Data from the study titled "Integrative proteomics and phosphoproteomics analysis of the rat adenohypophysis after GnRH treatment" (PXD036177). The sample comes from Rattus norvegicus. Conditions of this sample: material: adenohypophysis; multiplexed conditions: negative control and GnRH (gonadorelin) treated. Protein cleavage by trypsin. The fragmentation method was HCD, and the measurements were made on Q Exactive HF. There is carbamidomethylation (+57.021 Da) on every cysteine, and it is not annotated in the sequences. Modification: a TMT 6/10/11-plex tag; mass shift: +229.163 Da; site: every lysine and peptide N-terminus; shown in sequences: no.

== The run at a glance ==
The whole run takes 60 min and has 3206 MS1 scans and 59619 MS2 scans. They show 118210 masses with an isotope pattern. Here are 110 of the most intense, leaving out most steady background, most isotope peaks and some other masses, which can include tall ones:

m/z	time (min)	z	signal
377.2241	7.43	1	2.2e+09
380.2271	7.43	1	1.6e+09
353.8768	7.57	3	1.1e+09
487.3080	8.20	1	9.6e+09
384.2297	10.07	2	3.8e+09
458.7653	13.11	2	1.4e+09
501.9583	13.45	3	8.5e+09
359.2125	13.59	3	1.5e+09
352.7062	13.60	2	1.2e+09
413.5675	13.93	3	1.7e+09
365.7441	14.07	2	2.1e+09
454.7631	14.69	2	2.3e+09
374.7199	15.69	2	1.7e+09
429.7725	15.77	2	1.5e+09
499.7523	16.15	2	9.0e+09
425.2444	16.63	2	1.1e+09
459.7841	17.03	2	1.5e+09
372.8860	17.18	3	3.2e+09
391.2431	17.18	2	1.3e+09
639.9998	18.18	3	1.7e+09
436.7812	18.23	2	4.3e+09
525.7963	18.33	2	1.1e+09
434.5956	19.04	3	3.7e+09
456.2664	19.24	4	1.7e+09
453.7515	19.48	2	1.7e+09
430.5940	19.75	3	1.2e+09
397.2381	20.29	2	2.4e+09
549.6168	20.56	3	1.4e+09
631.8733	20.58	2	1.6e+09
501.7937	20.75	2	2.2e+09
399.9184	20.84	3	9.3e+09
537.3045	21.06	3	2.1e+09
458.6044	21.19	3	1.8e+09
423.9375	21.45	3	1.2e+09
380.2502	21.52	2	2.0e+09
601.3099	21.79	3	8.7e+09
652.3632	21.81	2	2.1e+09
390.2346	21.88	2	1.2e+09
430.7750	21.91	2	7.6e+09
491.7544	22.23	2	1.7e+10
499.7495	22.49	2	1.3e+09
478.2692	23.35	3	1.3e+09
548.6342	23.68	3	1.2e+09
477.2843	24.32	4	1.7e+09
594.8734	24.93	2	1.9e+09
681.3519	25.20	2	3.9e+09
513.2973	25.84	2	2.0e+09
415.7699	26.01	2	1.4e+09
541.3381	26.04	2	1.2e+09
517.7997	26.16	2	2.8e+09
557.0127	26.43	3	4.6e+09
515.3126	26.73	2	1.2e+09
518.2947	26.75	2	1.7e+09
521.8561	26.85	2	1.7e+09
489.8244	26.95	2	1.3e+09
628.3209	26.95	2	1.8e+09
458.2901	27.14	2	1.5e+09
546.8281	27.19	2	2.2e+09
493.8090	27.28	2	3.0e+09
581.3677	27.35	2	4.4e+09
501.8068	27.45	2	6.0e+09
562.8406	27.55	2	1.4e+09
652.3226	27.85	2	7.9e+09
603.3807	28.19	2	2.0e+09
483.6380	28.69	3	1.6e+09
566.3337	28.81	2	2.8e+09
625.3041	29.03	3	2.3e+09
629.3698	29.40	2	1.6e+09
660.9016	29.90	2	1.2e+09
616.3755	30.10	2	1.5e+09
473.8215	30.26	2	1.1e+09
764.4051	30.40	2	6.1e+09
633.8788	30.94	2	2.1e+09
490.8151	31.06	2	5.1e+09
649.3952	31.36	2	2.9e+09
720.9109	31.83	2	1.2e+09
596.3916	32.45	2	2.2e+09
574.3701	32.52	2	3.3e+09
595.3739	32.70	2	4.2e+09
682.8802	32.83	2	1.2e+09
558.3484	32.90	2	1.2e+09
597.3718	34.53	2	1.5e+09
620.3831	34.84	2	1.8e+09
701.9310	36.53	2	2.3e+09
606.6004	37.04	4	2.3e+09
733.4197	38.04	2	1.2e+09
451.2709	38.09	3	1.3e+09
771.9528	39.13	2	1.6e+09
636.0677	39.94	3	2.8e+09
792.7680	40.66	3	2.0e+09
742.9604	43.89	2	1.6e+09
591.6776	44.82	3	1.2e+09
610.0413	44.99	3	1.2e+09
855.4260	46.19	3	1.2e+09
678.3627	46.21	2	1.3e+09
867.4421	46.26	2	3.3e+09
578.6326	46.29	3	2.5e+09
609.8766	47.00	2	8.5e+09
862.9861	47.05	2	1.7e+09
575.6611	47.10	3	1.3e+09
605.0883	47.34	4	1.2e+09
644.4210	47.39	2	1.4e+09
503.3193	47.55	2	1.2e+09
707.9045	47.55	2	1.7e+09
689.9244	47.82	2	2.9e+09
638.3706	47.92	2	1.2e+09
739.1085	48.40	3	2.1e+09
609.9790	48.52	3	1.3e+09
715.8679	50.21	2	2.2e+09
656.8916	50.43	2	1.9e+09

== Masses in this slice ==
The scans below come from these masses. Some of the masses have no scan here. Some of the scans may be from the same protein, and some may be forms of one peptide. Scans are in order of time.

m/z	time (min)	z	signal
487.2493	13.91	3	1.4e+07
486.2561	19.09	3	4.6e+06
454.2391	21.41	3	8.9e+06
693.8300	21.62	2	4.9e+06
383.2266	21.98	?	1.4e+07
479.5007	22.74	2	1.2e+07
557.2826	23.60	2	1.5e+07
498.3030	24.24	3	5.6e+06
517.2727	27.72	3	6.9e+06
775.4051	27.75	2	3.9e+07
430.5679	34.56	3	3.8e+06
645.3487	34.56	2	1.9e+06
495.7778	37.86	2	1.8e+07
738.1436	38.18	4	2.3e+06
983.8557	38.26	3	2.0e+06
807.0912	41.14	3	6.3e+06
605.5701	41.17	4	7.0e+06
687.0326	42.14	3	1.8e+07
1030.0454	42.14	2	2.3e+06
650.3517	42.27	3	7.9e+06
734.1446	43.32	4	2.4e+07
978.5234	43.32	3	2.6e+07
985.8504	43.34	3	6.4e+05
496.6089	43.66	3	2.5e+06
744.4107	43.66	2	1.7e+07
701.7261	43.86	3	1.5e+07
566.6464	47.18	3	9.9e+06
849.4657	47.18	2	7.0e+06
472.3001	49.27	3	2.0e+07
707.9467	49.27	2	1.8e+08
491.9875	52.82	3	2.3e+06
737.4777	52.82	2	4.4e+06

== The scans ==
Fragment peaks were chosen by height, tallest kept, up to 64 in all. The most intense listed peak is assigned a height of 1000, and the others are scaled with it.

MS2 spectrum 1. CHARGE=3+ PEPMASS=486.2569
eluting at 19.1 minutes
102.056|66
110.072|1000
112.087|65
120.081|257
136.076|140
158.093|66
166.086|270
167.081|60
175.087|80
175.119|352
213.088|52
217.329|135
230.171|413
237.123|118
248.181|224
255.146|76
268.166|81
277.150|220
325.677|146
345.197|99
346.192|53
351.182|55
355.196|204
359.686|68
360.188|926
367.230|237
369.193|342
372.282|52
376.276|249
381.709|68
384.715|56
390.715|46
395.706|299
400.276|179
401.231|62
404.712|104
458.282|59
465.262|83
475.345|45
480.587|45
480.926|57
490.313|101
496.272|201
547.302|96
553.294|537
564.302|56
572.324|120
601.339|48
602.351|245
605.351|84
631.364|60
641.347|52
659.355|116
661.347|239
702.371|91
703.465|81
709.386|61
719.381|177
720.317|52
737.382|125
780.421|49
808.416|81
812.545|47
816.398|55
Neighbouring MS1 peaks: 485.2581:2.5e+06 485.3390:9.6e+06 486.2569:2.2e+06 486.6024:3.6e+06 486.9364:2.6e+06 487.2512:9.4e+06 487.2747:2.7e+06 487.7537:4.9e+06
Identified fragments:
110.072 H immonium
230.171 cleaved tag
175.119 y1
661.347 y5
572.324 b3
659.355 b4
345.197 b1
547.302 y4
158.093 y1-NH3
112.087 R-NH3 immonium
631.364 a4
458.282 b2
641.347 b4-H2O
Best match: DLNSHNCLVR (prob. 99%)
Protein: LIM domain kinase 1 (Limk1, P53669)

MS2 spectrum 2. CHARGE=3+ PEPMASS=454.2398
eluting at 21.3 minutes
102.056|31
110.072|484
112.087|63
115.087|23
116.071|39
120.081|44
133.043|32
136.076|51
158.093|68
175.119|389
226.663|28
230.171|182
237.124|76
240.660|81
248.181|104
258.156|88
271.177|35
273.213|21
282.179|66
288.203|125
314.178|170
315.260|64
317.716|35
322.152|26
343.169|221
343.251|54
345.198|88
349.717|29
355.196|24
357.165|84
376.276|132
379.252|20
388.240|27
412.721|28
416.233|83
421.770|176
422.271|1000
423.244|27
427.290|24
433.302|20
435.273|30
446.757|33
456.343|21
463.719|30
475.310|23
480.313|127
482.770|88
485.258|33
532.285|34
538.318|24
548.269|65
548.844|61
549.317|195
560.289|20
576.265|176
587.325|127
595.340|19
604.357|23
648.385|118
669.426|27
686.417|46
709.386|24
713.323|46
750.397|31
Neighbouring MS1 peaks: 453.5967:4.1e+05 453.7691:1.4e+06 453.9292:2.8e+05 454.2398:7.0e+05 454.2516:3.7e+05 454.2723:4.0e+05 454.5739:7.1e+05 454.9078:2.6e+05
Identified fragments:
110.072 H immonium
175.119 y1
549.317 y4
230.171 cleaved tag
576.265 b3
288.203 y2
648.385 y5
357.165 b4++
416.233 b2
158.093 y1-NH3
548.269 a3
112.087 R-NH3 immonium
713.323 b4
120.081 F immonium
271.177 y2-NH3
532.285 y4-NH3
133.043 C(cam) immonium
102.056 E immonium
463.719 b6++
435.273 y3
388.240 a2
Best match: GECHVNFIR (prob. 99%)
Protein: Beta-mannosidase (Manba, Q4FZV0)

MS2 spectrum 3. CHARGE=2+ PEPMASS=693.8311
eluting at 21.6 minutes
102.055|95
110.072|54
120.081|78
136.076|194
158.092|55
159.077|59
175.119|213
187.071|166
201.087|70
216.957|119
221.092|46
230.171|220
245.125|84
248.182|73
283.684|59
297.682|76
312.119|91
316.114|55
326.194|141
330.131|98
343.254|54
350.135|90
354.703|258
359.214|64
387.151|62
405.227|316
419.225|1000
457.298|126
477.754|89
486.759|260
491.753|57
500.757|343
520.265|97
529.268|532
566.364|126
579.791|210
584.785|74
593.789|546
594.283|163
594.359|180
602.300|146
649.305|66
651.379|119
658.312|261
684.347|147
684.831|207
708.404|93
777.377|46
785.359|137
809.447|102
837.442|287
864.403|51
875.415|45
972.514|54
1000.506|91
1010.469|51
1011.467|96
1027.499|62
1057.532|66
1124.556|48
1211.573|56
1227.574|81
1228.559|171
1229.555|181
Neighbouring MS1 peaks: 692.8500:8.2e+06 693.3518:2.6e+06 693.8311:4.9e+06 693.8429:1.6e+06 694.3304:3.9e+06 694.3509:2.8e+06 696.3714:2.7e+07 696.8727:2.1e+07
Identified fragments:
230.171 cleaved tag
175.119 y1
684.831 precursor-H2O++
136.076 Y immonium
602.300 b3
785.359 y6
102.055 E immonium
245.125 y2-NH3
158.092 y1-NH3
875.415 b5
Best match: QEDWSYSSR (prob. 90%)
Protein: Beta-mannosidase (Manba, Q4FZV0)

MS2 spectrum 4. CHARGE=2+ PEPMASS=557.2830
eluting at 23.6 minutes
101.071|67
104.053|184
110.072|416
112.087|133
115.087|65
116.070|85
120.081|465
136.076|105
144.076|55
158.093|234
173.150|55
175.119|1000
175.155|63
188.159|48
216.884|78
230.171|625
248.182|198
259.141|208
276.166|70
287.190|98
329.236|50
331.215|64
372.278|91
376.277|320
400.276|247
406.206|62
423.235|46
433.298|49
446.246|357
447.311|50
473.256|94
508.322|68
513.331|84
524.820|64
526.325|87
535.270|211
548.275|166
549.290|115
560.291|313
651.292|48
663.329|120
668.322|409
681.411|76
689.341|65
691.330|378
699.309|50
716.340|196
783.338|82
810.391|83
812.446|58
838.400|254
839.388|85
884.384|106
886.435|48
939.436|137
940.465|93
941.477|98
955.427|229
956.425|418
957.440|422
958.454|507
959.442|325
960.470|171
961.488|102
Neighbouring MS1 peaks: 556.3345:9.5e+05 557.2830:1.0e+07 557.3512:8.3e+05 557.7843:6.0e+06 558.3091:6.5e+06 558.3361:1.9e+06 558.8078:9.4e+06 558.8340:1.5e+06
Identified fragments:
175.119 y1
230.171 cleaved tag
120.081 F immonium
668.322 y5
691.330 b4
446.246 b2
560.291 b3
838.400 b5
158.093 y1-NH3
259.141 y2-NH3
104.053 M immonium
548.275 precursor-H2O++
939.436 b6
112.087 R-NH3 immonium
783.338 y6
276.166 y2
331.215 b1
406.206 y3-NH3
651.292 y5-NH3
423.235 y3
Best match: TDNMFTR (prob. 99%)
Protein: Beta-mannosidase (Manba, Q4FZV0)

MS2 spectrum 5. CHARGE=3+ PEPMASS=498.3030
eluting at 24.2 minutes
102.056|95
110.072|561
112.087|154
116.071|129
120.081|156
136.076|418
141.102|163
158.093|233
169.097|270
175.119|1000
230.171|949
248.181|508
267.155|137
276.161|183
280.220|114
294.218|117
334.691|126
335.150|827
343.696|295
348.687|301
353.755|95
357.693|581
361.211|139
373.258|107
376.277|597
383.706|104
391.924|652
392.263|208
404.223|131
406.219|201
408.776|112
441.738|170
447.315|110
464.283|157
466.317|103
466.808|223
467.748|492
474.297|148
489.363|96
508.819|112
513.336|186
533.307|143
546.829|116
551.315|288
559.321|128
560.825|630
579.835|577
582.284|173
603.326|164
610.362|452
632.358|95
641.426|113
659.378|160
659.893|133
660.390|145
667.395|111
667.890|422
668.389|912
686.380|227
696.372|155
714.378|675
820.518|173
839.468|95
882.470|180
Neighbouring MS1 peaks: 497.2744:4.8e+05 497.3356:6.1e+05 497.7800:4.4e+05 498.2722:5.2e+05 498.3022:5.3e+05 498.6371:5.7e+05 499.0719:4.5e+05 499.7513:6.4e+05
Identified fragments:
175.119 y1
230.171 cleaved tag
560.825 b6++
610.362 b7++
158.093 y1-NH3
120.081 F immonium
112.087 R-NH3 immonium
660.390 b8++ M+1
659.893 b8++
559.321 y5
294.218 b1++
373.258 y3
102.056 E immonium
Best match: KFAEGEVVR (prob. 98%)
Protein: Delta(14)-sterol reductase LBR (AABR07021955.1, A0A0G2JU83)

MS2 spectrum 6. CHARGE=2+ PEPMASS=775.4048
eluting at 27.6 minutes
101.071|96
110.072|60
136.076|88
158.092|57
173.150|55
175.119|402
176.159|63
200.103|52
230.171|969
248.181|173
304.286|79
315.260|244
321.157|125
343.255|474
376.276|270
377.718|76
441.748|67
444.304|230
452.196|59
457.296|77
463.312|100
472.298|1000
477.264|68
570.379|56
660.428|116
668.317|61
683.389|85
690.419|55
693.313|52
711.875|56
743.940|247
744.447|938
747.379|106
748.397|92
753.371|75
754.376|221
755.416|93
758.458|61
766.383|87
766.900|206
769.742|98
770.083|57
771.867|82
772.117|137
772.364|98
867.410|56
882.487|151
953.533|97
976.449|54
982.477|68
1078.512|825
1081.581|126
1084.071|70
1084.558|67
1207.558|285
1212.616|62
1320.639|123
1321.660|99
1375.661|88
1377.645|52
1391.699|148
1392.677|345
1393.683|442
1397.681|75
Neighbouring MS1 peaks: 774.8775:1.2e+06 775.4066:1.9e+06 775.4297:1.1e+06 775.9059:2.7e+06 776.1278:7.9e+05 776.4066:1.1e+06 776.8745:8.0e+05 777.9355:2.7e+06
Identified fragments:
472.298 b2
230.171 cleaved tag
1078.512 y9
343.255 b1
175.119 y1
1207.558 y10
315.260 a1
444.304 a2
766.900 precursor-NH3++
882.487 b6
1081.581 b8
321.157 y2-NH3
953.533 b7
101.071 Q immonium
136.076 Y immonium
1375.661 b10
766.383 precursor-H2O++
683.389 b4
1212.616 b9
668.317 y5
452.196 y3-NH3
158.092 y1-NH3
867.410 y7
200.103 int. AQ
Best match: LEPNAQAQMYR (prob. 99%)
Protein: AP-2 complex subunit alpha (Ap2a1, A6JAU3)

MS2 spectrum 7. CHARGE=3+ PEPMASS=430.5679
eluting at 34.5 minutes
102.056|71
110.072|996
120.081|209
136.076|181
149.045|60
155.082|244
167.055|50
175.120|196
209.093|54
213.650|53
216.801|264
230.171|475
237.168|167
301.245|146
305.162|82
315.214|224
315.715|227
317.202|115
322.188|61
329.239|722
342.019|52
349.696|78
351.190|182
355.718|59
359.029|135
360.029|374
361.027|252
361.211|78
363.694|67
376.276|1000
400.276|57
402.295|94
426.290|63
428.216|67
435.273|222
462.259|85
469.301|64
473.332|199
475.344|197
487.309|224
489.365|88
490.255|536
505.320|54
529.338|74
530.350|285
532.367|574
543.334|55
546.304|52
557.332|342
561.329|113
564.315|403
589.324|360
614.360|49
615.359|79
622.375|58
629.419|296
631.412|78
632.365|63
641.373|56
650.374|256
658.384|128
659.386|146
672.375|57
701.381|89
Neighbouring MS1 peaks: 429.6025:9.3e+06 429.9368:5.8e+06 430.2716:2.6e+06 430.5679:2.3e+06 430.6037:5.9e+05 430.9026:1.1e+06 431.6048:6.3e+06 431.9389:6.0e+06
Identified fragments:
110.072 H immonium
490.255 b2
230.171 cleaved tag
564.315 y4
589.324 b3
435.273 y3
120.081 F immonium
175.120 y1
351.190 y5++
561.329 a3
701.381 y5
462.259 a2
305.162 y2-NH3
361.211 b1
102.056 E immonium
428.216 b5++
363.694 b4++
322.188 y2
546.304 y4-H2O
Best match: MEVHELFR (prob. 99%)
Protein: Long-chain-fatty-acid--CoA ligase 1 (Acsl1, P18163)

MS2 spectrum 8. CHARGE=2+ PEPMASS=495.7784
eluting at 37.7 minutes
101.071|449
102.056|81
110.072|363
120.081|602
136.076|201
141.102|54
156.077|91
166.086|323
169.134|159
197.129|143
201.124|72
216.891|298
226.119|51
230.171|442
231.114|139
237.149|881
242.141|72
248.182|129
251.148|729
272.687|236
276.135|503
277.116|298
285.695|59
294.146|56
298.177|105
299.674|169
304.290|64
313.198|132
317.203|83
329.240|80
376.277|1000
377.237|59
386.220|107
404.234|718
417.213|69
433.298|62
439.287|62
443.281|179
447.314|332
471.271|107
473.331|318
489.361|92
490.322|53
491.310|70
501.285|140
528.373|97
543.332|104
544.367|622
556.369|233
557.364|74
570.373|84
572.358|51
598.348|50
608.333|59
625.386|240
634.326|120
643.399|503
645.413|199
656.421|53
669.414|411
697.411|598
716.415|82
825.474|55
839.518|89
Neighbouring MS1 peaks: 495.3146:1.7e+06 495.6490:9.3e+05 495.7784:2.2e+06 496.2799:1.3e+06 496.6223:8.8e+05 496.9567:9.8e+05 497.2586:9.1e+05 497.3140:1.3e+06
Identified fragments:
404.234 b2
120.081 F immonium
697.411 b5
276.135 y2-H2O
101.071 Q immonium
230.171 cleaved tag
669.414 a5
166.086 y1
277.116 y2-NH3
501.285 b3
386.220 b2-H2O
317.203 b1
294.146 y2
825.474 b6
598.348 b4
Best match: SSPPVQF (prob. 99%)
Protein: AP-2 complex subunit alpha (Ap2a1, A6JAU3)

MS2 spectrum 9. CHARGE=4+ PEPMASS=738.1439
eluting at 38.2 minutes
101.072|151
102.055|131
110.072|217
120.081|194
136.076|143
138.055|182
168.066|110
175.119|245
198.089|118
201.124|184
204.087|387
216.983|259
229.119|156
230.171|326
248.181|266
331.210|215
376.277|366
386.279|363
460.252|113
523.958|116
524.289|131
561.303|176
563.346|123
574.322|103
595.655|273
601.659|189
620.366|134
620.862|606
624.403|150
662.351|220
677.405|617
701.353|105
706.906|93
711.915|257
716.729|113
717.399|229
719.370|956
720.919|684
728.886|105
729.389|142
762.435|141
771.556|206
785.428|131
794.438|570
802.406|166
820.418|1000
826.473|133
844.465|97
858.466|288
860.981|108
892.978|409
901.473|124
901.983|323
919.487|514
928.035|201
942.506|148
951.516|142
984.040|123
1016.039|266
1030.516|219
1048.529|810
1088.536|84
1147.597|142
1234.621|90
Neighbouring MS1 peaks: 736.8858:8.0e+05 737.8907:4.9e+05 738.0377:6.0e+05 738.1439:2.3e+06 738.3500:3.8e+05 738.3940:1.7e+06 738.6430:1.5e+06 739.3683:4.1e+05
Identified fragments:
820.418 y8
719.370 y7
1048.529 y10
720.919 b9++
677.405 b8++
620.862 b7++
794.438 b10++
919.487 y9
892.978 b12-H2O++
386.279 b3++
230.171 cleaved tag
901.983 b12++
858.466 b11++
1016.039 b14++
711.915 b9-H2O++
175.119 y1
662.351 y6
1030.516 y10-H2O
331.210 y3
771.556 b3
201.124 int. LS
561.303 y5
802.406 y8-H2O
229.119 int. DL
101.072 Q immonium
942.506 b13-H2O++
951.516 b13++
1147.597 y11
785.428 b10-H2O++
102.055 E immonium
901.473 y9-H2O
563.346 b6++
460.252 y4
701.353 y7-H2O
1234.621 y12
Best match: ALKPPCDLSM[Oxidation]QSVEVTGTTEGVR (prob. 99%)
Protein: Long-chain-fatty-acid--CoA ligase 1 (Acsl1, P18163)

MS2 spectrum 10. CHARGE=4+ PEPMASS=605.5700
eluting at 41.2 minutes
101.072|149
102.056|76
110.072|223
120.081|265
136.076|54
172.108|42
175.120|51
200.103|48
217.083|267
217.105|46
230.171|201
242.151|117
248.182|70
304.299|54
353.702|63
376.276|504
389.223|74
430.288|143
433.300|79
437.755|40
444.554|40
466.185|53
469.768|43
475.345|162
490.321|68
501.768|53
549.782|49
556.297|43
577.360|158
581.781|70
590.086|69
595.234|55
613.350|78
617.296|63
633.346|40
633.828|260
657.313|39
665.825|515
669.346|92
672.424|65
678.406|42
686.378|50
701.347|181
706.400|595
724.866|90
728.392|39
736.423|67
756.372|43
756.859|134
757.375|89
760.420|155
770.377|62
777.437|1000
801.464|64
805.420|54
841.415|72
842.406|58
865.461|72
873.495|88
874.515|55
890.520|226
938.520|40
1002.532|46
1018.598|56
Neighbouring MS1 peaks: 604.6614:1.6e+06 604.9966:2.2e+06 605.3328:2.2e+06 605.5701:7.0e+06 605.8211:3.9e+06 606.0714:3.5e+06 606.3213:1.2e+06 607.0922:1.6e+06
Identified fragments:
777.437 b5
706.400 b4
665.825 y9++
376.276 y1
120.081 F immonium
633.828 y9-CH4SO++
890.520 b6
110.072 H immonium
230.171 cleaved tag
701.347 y10++
475.345 y2
577.360 b3
101.072 Q immonium
430.288 b2
756.859 y11-NH3++
242.151 int. LQ
669.346 y10-CH4SO++
102.056 E immonium
865.461 y5
581.781 y7++
736.423 y4
672.424 y4-CH4SO
801.464 y5-CH4SO
617.296 y8++
595.234 int. PACHE
466.185 int. PACH
501.768 y6++
549.782 y7-CH4SO++
200.103 int. QA
1002.532 y6
469.768 y6-CH4SO++
756.372 y11-H2O++
678.406 a4
172.108 int. QA-CO
657.313 y9-NH3++
Best match: TVFEALQAPACHENM[Oxidation]VK (prob. 99%)
Protein: AP-2 complex subunit alpha (Ap2a1, A6JAU3)

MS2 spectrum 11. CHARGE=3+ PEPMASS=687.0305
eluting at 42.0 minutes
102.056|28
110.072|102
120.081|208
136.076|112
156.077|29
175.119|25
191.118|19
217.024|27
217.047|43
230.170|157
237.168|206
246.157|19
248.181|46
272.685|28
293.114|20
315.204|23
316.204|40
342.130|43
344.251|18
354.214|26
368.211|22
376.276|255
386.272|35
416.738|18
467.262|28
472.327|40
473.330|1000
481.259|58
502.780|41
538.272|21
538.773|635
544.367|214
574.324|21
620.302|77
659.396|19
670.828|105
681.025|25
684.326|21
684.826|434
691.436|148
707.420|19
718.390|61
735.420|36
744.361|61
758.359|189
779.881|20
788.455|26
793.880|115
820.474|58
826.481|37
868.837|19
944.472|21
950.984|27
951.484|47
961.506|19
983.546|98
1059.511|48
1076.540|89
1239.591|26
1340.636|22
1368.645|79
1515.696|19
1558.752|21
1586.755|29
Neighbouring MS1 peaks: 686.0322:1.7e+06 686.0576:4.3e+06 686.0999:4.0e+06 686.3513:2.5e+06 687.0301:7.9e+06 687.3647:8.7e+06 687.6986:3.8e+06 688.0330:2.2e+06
Identified fragments:
473.330 y2
538.773 b6++
684.826 b8++
376.276 y1
544.367 y3
120.081 F immonium
237.168 y2++
758.359 b9++
230.170 cleaved tag
691.436 y4
793.880 b10++
136.076 Y immonium
983.546 y6
1076.540 b6
1368.645 b8
620.302 b7++
744.361 y10++
718.390 b3-NH3
481.259 b5++
820.474 y5
1059.511 b6-NH3
342.130 int. PED
735.420 b3
386.272 b1
1586.755 b10
272.685 y3++
102.056 E immonium
1239.591 b7
681.025 precursor-H2O+++
368.211 b3++
1558.752 a10
293.114 int. YE
707.420 a3
961.506 b5
416.738 b4++
Best match: RWYPEDYEFAPK (prob. 99%)
Protein: Oligoribonuclease, mitochondrial (Rexo2, Q5U1X1)

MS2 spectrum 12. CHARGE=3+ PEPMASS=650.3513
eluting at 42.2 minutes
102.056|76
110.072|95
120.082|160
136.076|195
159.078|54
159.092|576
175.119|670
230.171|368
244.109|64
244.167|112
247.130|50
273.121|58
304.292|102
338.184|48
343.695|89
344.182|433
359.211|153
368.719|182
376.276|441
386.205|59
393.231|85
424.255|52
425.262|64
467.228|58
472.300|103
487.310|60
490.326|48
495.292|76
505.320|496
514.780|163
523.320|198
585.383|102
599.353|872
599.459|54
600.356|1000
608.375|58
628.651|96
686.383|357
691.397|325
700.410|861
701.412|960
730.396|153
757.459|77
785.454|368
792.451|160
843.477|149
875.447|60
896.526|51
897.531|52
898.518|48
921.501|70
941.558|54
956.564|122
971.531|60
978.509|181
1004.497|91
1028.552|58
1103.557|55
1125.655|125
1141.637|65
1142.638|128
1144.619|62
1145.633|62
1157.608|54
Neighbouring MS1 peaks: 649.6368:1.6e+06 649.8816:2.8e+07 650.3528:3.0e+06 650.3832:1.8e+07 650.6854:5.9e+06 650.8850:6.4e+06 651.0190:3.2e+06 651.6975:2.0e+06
Identified fragments:
159.092 W immonium
505.320 y2
376.276 y1
785.454 b5
230.171 cleaved tag
686.383 b4
691.397 y3
523.320 b3
136.076 Y immonium
978.509 y6
514.780 b7++
792.451 y4
110.072 H immonium
343.695 b4++
393.231 b5++
757.459 a5
102.056 E immonium
971.531 b6
487.310 y2-H2O
1028.552 b7
1157.608 b8
424.255 b2
Best match: HGVYVWGETWEK (prob. 99%)
Protein: Methylthioribulose-1-phosphate dehydratase (Apip, D3ZUI1)

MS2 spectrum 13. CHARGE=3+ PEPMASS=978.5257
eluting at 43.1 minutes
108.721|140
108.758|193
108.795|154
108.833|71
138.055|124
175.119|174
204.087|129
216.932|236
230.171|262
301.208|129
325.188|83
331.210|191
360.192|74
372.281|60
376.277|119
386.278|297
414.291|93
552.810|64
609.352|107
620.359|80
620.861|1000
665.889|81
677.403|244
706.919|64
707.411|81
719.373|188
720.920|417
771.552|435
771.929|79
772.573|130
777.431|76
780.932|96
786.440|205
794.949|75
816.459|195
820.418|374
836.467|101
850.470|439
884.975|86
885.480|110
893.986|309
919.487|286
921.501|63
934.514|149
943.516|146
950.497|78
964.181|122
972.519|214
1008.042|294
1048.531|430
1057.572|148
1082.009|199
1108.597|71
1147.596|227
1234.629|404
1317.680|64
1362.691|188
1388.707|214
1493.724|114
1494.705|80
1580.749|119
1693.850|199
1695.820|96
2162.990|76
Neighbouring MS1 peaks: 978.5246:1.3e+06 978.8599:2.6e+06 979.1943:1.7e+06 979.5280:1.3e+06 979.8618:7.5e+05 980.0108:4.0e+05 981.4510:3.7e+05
Compared with scan 9, the neutral mass is about 15.99 Da lighter. Recurring here: that scan's y1, y3, y7, y8, y9, y10, y11 and y12. Shifted by that mass, divided by the ion's charge: scan 9's b10++ to 786.440, b11++ to 850.470, b12++ to 893.986, b13++ to 943.516, b14++ to 1008.042.
Identified fragments:
620.861 b7++
850.470 b11++
771.552 b3
1048.531 y10
720.920 b9++
1234.629 y12
820.418 y8
893.986 b12++
386.278 b3++
1008.042 b14++
919.487 y9
230.171 cleaved tag
677.403 b8++
1147.596 y11
972.519 precursor-H2O+++
786.440 b10++
1693.850 y16
1082.009 y20++
331.210 y3
1362.691 y13
719.373 y7
175.119 y1
934.514 b13-H2O++
1057.572 b15++
943.516 b13++
301.208 b1
1580.749 y15
1493.724 y14
885.480 b12-NH3++
414.291 b2
884.975 b12-H2O++
777.431 b10-H2O++
2162.990 y20
360.192 y7++
Best match: ALKPPCDLSMQSVEVTGTTEGVR (prob. 99%)
Protein: Long-chain-fatty-acid--CoA ligase 1 (Acsl1, P18163)

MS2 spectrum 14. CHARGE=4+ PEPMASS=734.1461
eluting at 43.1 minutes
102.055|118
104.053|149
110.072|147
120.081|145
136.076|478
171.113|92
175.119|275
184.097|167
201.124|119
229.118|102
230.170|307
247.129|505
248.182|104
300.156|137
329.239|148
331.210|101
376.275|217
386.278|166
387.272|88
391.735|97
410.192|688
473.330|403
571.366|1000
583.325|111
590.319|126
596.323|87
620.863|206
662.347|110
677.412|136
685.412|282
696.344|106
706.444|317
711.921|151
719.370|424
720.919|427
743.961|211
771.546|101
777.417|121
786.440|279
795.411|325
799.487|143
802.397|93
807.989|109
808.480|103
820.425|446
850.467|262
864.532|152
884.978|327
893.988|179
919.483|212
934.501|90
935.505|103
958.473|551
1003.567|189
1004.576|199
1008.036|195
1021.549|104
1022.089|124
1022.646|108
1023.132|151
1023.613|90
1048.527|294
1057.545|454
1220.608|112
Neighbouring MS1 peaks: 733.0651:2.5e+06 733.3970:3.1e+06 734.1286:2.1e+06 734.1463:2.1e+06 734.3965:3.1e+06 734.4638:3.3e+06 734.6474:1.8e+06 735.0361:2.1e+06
Same neutral mass as scan 13, in a different charge state and at about the same time. The peaks in common include scan 13's b12++, b14++, y1, y3, y7, y8, y9 and y10.
Identified fragments:
820.425 y8
720.919 b9++
719.370 y7
884.978 b12-H2O++
230.170 cleaved tag
1048.527 y10
786.440 b10++
175.119 y1
850.467 b11++
919.483 y9
620.863 b7++
1008.036 b14++
893.988 b12++
386.278 b3++
711.921 b9-H2O++
104.053 M immonium
102.055 E immonium
662.347 y6
331.210 y3
771.546 b3
802.397 y8-H2O
Best match: ALKPPCDLSMQSVEVTGTTEGVR (prob. 99%)
Protein: Long-chain-fatty-acid--CoA ligase 1 (Acsl1, P18163)

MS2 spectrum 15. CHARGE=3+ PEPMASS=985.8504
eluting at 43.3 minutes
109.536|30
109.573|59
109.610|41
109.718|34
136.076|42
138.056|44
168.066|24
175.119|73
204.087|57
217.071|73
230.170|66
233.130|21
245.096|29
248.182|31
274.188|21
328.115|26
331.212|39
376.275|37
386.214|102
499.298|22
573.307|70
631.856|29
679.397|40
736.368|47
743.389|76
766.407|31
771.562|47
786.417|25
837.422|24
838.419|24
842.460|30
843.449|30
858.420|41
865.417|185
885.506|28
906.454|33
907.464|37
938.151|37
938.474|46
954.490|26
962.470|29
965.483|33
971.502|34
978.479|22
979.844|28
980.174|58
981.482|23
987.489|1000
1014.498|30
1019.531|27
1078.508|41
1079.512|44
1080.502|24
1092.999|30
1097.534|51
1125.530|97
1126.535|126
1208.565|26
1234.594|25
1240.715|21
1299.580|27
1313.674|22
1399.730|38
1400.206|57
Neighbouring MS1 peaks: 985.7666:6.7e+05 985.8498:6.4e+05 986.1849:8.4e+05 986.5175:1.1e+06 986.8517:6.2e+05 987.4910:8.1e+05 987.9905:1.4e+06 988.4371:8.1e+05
Identified fragments:
175.119 y1
230.170 cleaved tag
980.174 precursor-NH3+++
771.562 b3
679.397 b8-H2O++
331.212 y3
1092.999 y20++
631.856 b7++
979.844 precursor-H2O+++
954.490 b13++
838.419 y16-H2O++
274.188 y2
Best match: ALKPPCDLSMQSVEVTGTTEGVR with a sodium ion in place of a proton (+21.982 Da) (unlocalised) (prob. 40%)
Protein: Long-chain-fatty-acid--CoA ligase 1 (Acsl1, P18163), if the peptide is right

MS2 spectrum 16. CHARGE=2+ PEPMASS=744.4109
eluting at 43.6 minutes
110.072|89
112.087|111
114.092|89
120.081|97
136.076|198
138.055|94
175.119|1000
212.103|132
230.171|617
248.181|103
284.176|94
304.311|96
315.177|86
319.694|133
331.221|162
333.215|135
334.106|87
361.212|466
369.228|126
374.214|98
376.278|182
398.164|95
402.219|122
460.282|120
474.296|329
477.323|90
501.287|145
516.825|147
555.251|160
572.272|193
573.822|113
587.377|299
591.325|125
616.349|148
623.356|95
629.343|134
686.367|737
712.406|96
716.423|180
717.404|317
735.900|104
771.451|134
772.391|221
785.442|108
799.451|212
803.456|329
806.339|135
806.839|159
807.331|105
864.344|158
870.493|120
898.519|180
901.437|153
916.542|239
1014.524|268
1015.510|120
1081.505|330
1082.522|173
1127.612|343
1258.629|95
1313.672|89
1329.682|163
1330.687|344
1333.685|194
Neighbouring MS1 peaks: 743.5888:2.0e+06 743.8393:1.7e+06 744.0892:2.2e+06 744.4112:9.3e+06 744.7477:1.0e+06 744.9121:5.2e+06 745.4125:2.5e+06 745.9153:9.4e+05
Identified fragments:
175.119 y1
230.171 cleaved tag
361.212 b1
803.456 b5
474.296 b2
587.377 b3
1014.524 y9
916.542 b6
772.391 y7
572.272 y5
898.519 b6-H2O
716.423 b4
555.251 y5-NH3
901.437 y8
333.215 a1
112.087 R-NH3 immonium
785.442 b5-H2O
735.900 precursor-NH3++
398.164 int. PNAD
Best match: MILESIPNADR (prob. 99%)
Protein: N-alpha-acetyltransferase 35, NatC auxiliary subunit (Naa35, Q6DKG0)
Likely also present: GDVAGGLAM[Oxidation]DIDNCSVMAVDCEDRR/4 at m/z 743.59, with y2 331.221, b2 402.219, b3 501.287, b5 629.343, b6 686.367, b7 799.451, b8 870.493

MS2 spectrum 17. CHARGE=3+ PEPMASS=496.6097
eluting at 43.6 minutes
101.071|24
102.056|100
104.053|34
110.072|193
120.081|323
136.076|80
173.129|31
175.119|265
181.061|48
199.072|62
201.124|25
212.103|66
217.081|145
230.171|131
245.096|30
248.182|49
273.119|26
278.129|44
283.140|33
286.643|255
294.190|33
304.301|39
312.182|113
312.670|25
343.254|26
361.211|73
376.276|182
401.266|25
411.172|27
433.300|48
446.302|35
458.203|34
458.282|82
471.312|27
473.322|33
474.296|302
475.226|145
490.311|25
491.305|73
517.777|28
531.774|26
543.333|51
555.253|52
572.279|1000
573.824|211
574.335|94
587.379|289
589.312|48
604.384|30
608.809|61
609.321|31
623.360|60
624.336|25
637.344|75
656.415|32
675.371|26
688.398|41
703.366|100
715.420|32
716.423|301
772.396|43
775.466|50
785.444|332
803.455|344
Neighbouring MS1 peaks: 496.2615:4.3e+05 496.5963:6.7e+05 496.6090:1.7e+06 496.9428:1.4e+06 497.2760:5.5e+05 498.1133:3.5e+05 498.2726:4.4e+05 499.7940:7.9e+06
Same neutral mass as scan 16, in a different charge state and at about the same time. Recurring here: that scan's b1, b2, b3, b4, b5, y1, y5 and y7.
Identified fragments:
572.279 y5
803.455 b5
785.444 b5-H2O
474.296 b2
716.423 b4
587.379 b3
175.119 y1
286.643 y5++
217.081 int. ES
475.226 y4
230.171 cleaved tag
102.056 E immonium
361.211 b1
212.103 int. PN
199.072 int. ES-H2O
555.253 y5-NH3
278.129 y5-NH3++
772.396 y7
446.302 a2
104.053 M immonium
458.203 y4-NH3
283.140 int. PNA
173.129 int. SI-CO
273.119 y2-NH3
201.124 int. SI
Best match: MILESIPNADR (prob. 99%)
Protein: N-alpha-acetyltransferase 35, NatC auxiliary subunit (Naa35, Q6DKG0)

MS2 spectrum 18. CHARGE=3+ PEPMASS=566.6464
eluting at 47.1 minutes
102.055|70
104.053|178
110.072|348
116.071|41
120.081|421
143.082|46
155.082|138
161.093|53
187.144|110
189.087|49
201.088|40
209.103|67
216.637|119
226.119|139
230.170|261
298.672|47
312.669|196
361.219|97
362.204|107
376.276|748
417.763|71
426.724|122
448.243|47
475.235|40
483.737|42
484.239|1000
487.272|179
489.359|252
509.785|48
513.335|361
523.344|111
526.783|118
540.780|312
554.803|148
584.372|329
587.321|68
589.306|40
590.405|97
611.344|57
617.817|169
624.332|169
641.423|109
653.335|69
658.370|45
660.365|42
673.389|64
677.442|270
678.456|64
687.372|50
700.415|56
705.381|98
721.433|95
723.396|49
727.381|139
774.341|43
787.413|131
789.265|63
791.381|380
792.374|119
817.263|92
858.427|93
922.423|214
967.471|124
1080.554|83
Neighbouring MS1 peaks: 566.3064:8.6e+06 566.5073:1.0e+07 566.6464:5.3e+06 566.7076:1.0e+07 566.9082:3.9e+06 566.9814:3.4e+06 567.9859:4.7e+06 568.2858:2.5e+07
Identified fragments:
376.276 y1
791.381 b5
677.442 y4
230.170 cleaved tag
489.359 y2
922.423 b6
104.053 M immonium
727.381 b5-CH4SO
590.405 y3
858.427 b6-CH4SO
448.243 b2
Best match: M[Oxidation]ALDDMVSTLK (prob. 99%)
Protein: T-complex protein 1 subunit gamma (Cct3, Q6P502)

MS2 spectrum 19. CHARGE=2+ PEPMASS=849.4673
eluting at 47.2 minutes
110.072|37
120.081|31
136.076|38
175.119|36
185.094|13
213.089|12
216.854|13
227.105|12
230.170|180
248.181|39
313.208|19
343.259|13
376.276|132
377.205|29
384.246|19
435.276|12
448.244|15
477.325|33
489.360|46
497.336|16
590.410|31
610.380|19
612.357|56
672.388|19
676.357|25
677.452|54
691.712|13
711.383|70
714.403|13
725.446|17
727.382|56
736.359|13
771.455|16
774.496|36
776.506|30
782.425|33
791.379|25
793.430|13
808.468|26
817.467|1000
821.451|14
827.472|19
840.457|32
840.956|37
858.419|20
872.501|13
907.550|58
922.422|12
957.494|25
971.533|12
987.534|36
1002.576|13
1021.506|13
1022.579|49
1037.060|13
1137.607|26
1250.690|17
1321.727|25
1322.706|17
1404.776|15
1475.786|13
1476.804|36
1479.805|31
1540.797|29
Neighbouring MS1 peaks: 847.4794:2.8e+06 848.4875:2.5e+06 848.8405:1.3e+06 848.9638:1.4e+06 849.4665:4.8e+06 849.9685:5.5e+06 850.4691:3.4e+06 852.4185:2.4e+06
The same neutral mass as scan 18, in a different charge state and at about the same time. Shared peaks include that scan's b2, b5, b6, y1, y2 and y3.
Identified fragments:
817.467 precursor-CH4SO++
230.170 cleaved tag
376.276 y1
907.550 y6
612.357 b4-CH4SO
727.382 b5-CH4SO
1022.579 y7
489.360 y2
840.956 precursor-NH3++
840.457 precursor-H2O++
590.410 y3
776.506 y5
377.205 b1
1137.607 y8
1321.727 y10
676.357 b4
957.494 b7-CH4SO
791.379 b5
858.419 b6-CH4SO
384.246 b2-CH4SO
1250.690 y9
448.244 b2
922.422 b6
Best match: M[Oxidation]ALDDMVSTLK (prob. 99%)
Protein: T-complex protein 1 subunit gamma (Cct3, Q6P502)

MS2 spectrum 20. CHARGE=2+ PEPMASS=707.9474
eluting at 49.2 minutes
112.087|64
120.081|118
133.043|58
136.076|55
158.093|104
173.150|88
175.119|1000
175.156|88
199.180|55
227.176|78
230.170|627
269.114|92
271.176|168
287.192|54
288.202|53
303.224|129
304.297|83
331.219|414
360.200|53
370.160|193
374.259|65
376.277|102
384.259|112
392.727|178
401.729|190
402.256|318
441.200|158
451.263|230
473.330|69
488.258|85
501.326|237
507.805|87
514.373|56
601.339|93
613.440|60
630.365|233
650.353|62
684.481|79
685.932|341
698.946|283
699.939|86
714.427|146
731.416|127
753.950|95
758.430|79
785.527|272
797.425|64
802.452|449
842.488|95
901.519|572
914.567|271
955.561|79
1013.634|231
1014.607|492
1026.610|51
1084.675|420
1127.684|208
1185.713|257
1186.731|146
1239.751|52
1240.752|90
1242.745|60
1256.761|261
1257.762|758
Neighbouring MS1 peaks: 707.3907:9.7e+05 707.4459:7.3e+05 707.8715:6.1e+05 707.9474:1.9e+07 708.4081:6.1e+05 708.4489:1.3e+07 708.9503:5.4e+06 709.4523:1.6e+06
Identified fragments:
175.119 y1
230.170 cleaved tag
901.519 b7
1014.607 b8
802.452 b6
1084.675 y10
331.219 b1
402.256 b2
698.946 precursor-H2O++
785.527 y7
914.567 y8
501.326 b3
630.365 b4
1013.634 y9
1127.684 b9
271.176 y2-NH3
303.224 a1
731.416 b5
384.259 y3-NH3
158.093 y1-NH3
684.481 y6
227.176 int. LL
473.330 a3
374.259 a2
112.087 R-NH3 immonium
613.440 y5
514.373 y4
199.180 int. LL-CO
288.202 y2
Best match: TAVETAVLLLR (prob. 99%)
Protein: T-complex protein 1 subunit gamma (Cct3, Q6P502)

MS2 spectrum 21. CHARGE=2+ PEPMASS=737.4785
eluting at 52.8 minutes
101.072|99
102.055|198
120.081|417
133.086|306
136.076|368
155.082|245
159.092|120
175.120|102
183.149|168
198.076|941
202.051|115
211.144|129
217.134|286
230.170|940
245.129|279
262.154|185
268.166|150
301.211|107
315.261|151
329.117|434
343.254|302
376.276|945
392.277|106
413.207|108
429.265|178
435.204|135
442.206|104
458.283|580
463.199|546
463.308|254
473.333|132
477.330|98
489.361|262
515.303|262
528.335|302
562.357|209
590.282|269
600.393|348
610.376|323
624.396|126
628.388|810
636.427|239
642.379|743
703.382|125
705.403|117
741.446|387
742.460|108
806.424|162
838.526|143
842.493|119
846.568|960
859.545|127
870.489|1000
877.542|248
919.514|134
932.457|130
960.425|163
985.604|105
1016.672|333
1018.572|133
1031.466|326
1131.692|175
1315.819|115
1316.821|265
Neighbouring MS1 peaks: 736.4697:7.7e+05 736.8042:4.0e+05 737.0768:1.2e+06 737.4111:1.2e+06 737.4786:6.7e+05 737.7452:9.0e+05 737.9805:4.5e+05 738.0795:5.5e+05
Identified fragments:
846.568 y5
376.276 y1
230.170 cleaved tag
628.388 b4
458.283 b2
120.081 F immonium
600.393 a4
1016.672 y7
610.376 b4-H2O
343.254 b1
515.303 b3
489.361 y2
636.427 y3
1131.692 y8
315.261 a1
268.166 int. GLP
838.526 b6
985.604 b7
Best match: IN[Deamidated]GLPIFLK (prob. 99%)
Protein: Beta-mannosidase (Manba, Q4FZV0)

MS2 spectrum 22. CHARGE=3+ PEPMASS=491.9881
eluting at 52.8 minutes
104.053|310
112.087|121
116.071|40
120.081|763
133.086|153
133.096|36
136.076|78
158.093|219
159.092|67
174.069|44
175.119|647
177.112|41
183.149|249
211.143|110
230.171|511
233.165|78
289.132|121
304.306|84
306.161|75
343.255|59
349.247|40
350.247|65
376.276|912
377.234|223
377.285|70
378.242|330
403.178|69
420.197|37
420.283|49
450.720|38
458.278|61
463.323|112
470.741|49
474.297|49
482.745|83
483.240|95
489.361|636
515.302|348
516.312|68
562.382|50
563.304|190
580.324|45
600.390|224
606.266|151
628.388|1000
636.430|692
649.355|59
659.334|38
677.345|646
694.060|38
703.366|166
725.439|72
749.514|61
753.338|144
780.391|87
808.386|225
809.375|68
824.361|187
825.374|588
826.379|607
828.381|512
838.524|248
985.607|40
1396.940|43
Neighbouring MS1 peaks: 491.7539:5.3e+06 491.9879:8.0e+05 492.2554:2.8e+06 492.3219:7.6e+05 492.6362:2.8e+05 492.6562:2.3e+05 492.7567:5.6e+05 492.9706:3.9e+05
The same neutral mass as scan 21, at another charge and at about the same time. The peaks in common include that scan's b1, b2, b3, b4, b6, y1, y2 and y3.
Identified fragments:
628.388 b4
376.276 y1
120.081 F immonium
636.430 y3
489.361 y2
230.171 cleaved tag
515.302 b3
838.524 b6
600.390 a4
725.439 b5
458.278 b2
749.514 y4
343.255 b1
Best match: IN[Deamidated]GLPIFLK (prob. 99%)
Protein: Beta-mannosidase (Manba, Q4FZV0)

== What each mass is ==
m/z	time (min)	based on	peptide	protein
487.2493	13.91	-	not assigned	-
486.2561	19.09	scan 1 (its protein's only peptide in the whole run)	DLNSHNCLVR	Limk1 (rests on one peptide)
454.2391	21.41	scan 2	GECHVNFIR	Manba
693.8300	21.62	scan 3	QEDWSYSSR	Manba
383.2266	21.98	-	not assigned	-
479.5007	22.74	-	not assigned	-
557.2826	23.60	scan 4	TDNMFTR	Manba
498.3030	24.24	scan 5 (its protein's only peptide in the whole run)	KFAEGEVVR	Delta(14)-sterol reductase LBR (A0A0G2JU83) (rests on one peptide)
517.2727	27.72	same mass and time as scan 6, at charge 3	LEPNAQAQMYR	Ap2a1
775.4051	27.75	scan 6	LEPNAQAQMYR	Ap2a1
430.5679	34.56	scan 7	MEVHELFR	Acsl1
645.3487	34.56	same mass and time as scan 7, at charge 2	MEVHELFR	Acsl1
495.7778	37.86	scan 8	SSPPVQF	Ap2a1
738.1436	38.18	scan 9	ALKPPCDLSM[Oxidation]QSVEVTGTTEGVR	Acsl1
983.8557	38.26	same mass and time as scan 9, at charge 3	ALKPPCDLSM[Oxidation]QSVEVTGTTEGVR	Acsl1
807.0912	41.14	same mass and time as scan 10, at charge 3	TVFEALQAPACHENM[Oxidation]VK	Ap2a1
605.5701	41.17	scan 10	TVFEALQAPACHENM[Oxidation]VK	Ap2a1
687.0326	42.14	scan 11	RWYPEDYEFAPK	Rexo2
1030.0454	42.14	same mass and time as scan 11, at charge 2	RWYPEDYEFAPK	Rexo2
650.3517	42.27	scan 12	HGVYVWGETWEK	Apip
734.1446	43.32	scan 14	ALKPPCDLSMQSVEVTGTTEGVR	Acsl1
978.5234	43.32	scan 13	ALKPPCDLSMQSVEVTGTTEGVR	Acsl1
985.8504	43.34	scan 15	ALKPPCDLSMQSVEVTGTTEGVR + a sodium ion in place of a proton (+21.982 Da) (site open) (only a guess)	Acsl1, if the peptide is right
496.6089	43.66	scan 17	MILESIPNADR	Naa35
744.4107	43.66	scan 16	MILESIPNADR	Naa35
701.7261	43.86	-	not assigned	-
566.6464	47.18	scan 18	M[Oxidation]ALDDMVSTLK	Cct3
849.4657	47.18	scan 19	M[Oxidation]ALDDMVSTLK	Cct3
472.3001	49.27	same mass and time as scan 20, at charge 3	TAVETAVLLLR	Cct3
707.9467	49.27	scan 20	TAVETAVLLLR	Cct3
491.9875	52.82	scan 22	IN[Deamidated]GLPIFLK	Manba
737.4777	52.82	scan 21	IN[Deamidated]GLPIFLK	Manba

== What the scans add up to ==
- Scans 2, 3, 4, 21 and 22: 4 peptides of Beta-mannosidase (Manba, Q4FZV0). These scans cover residues 119-125, 174-182, 345-353 and 572-580 of its 881 residues.
- Scans 6, 8 and 10: 3 peptides of AP-2 complex subunit alpha (Ap2a1, A6JAU3). These scans cover residues 482-498, 517-523 and 945-955 of its 977 residues.
- Scans 7, 9, 13 and 14: 2 peptides of Long-chain-fatty-acid--CoA ligase 1 (Acsl1, P18163). These scans cover residues 1-8 and 50-72 of its 699 residues. Scan 15 may belong here too.
- Scans 18, 19 and 20: 2 peptides of T-complex protein 1 subunit gamma (Cct3, Q6P502). These scans cover residues 128-138 and 508-518 of its 545 residues.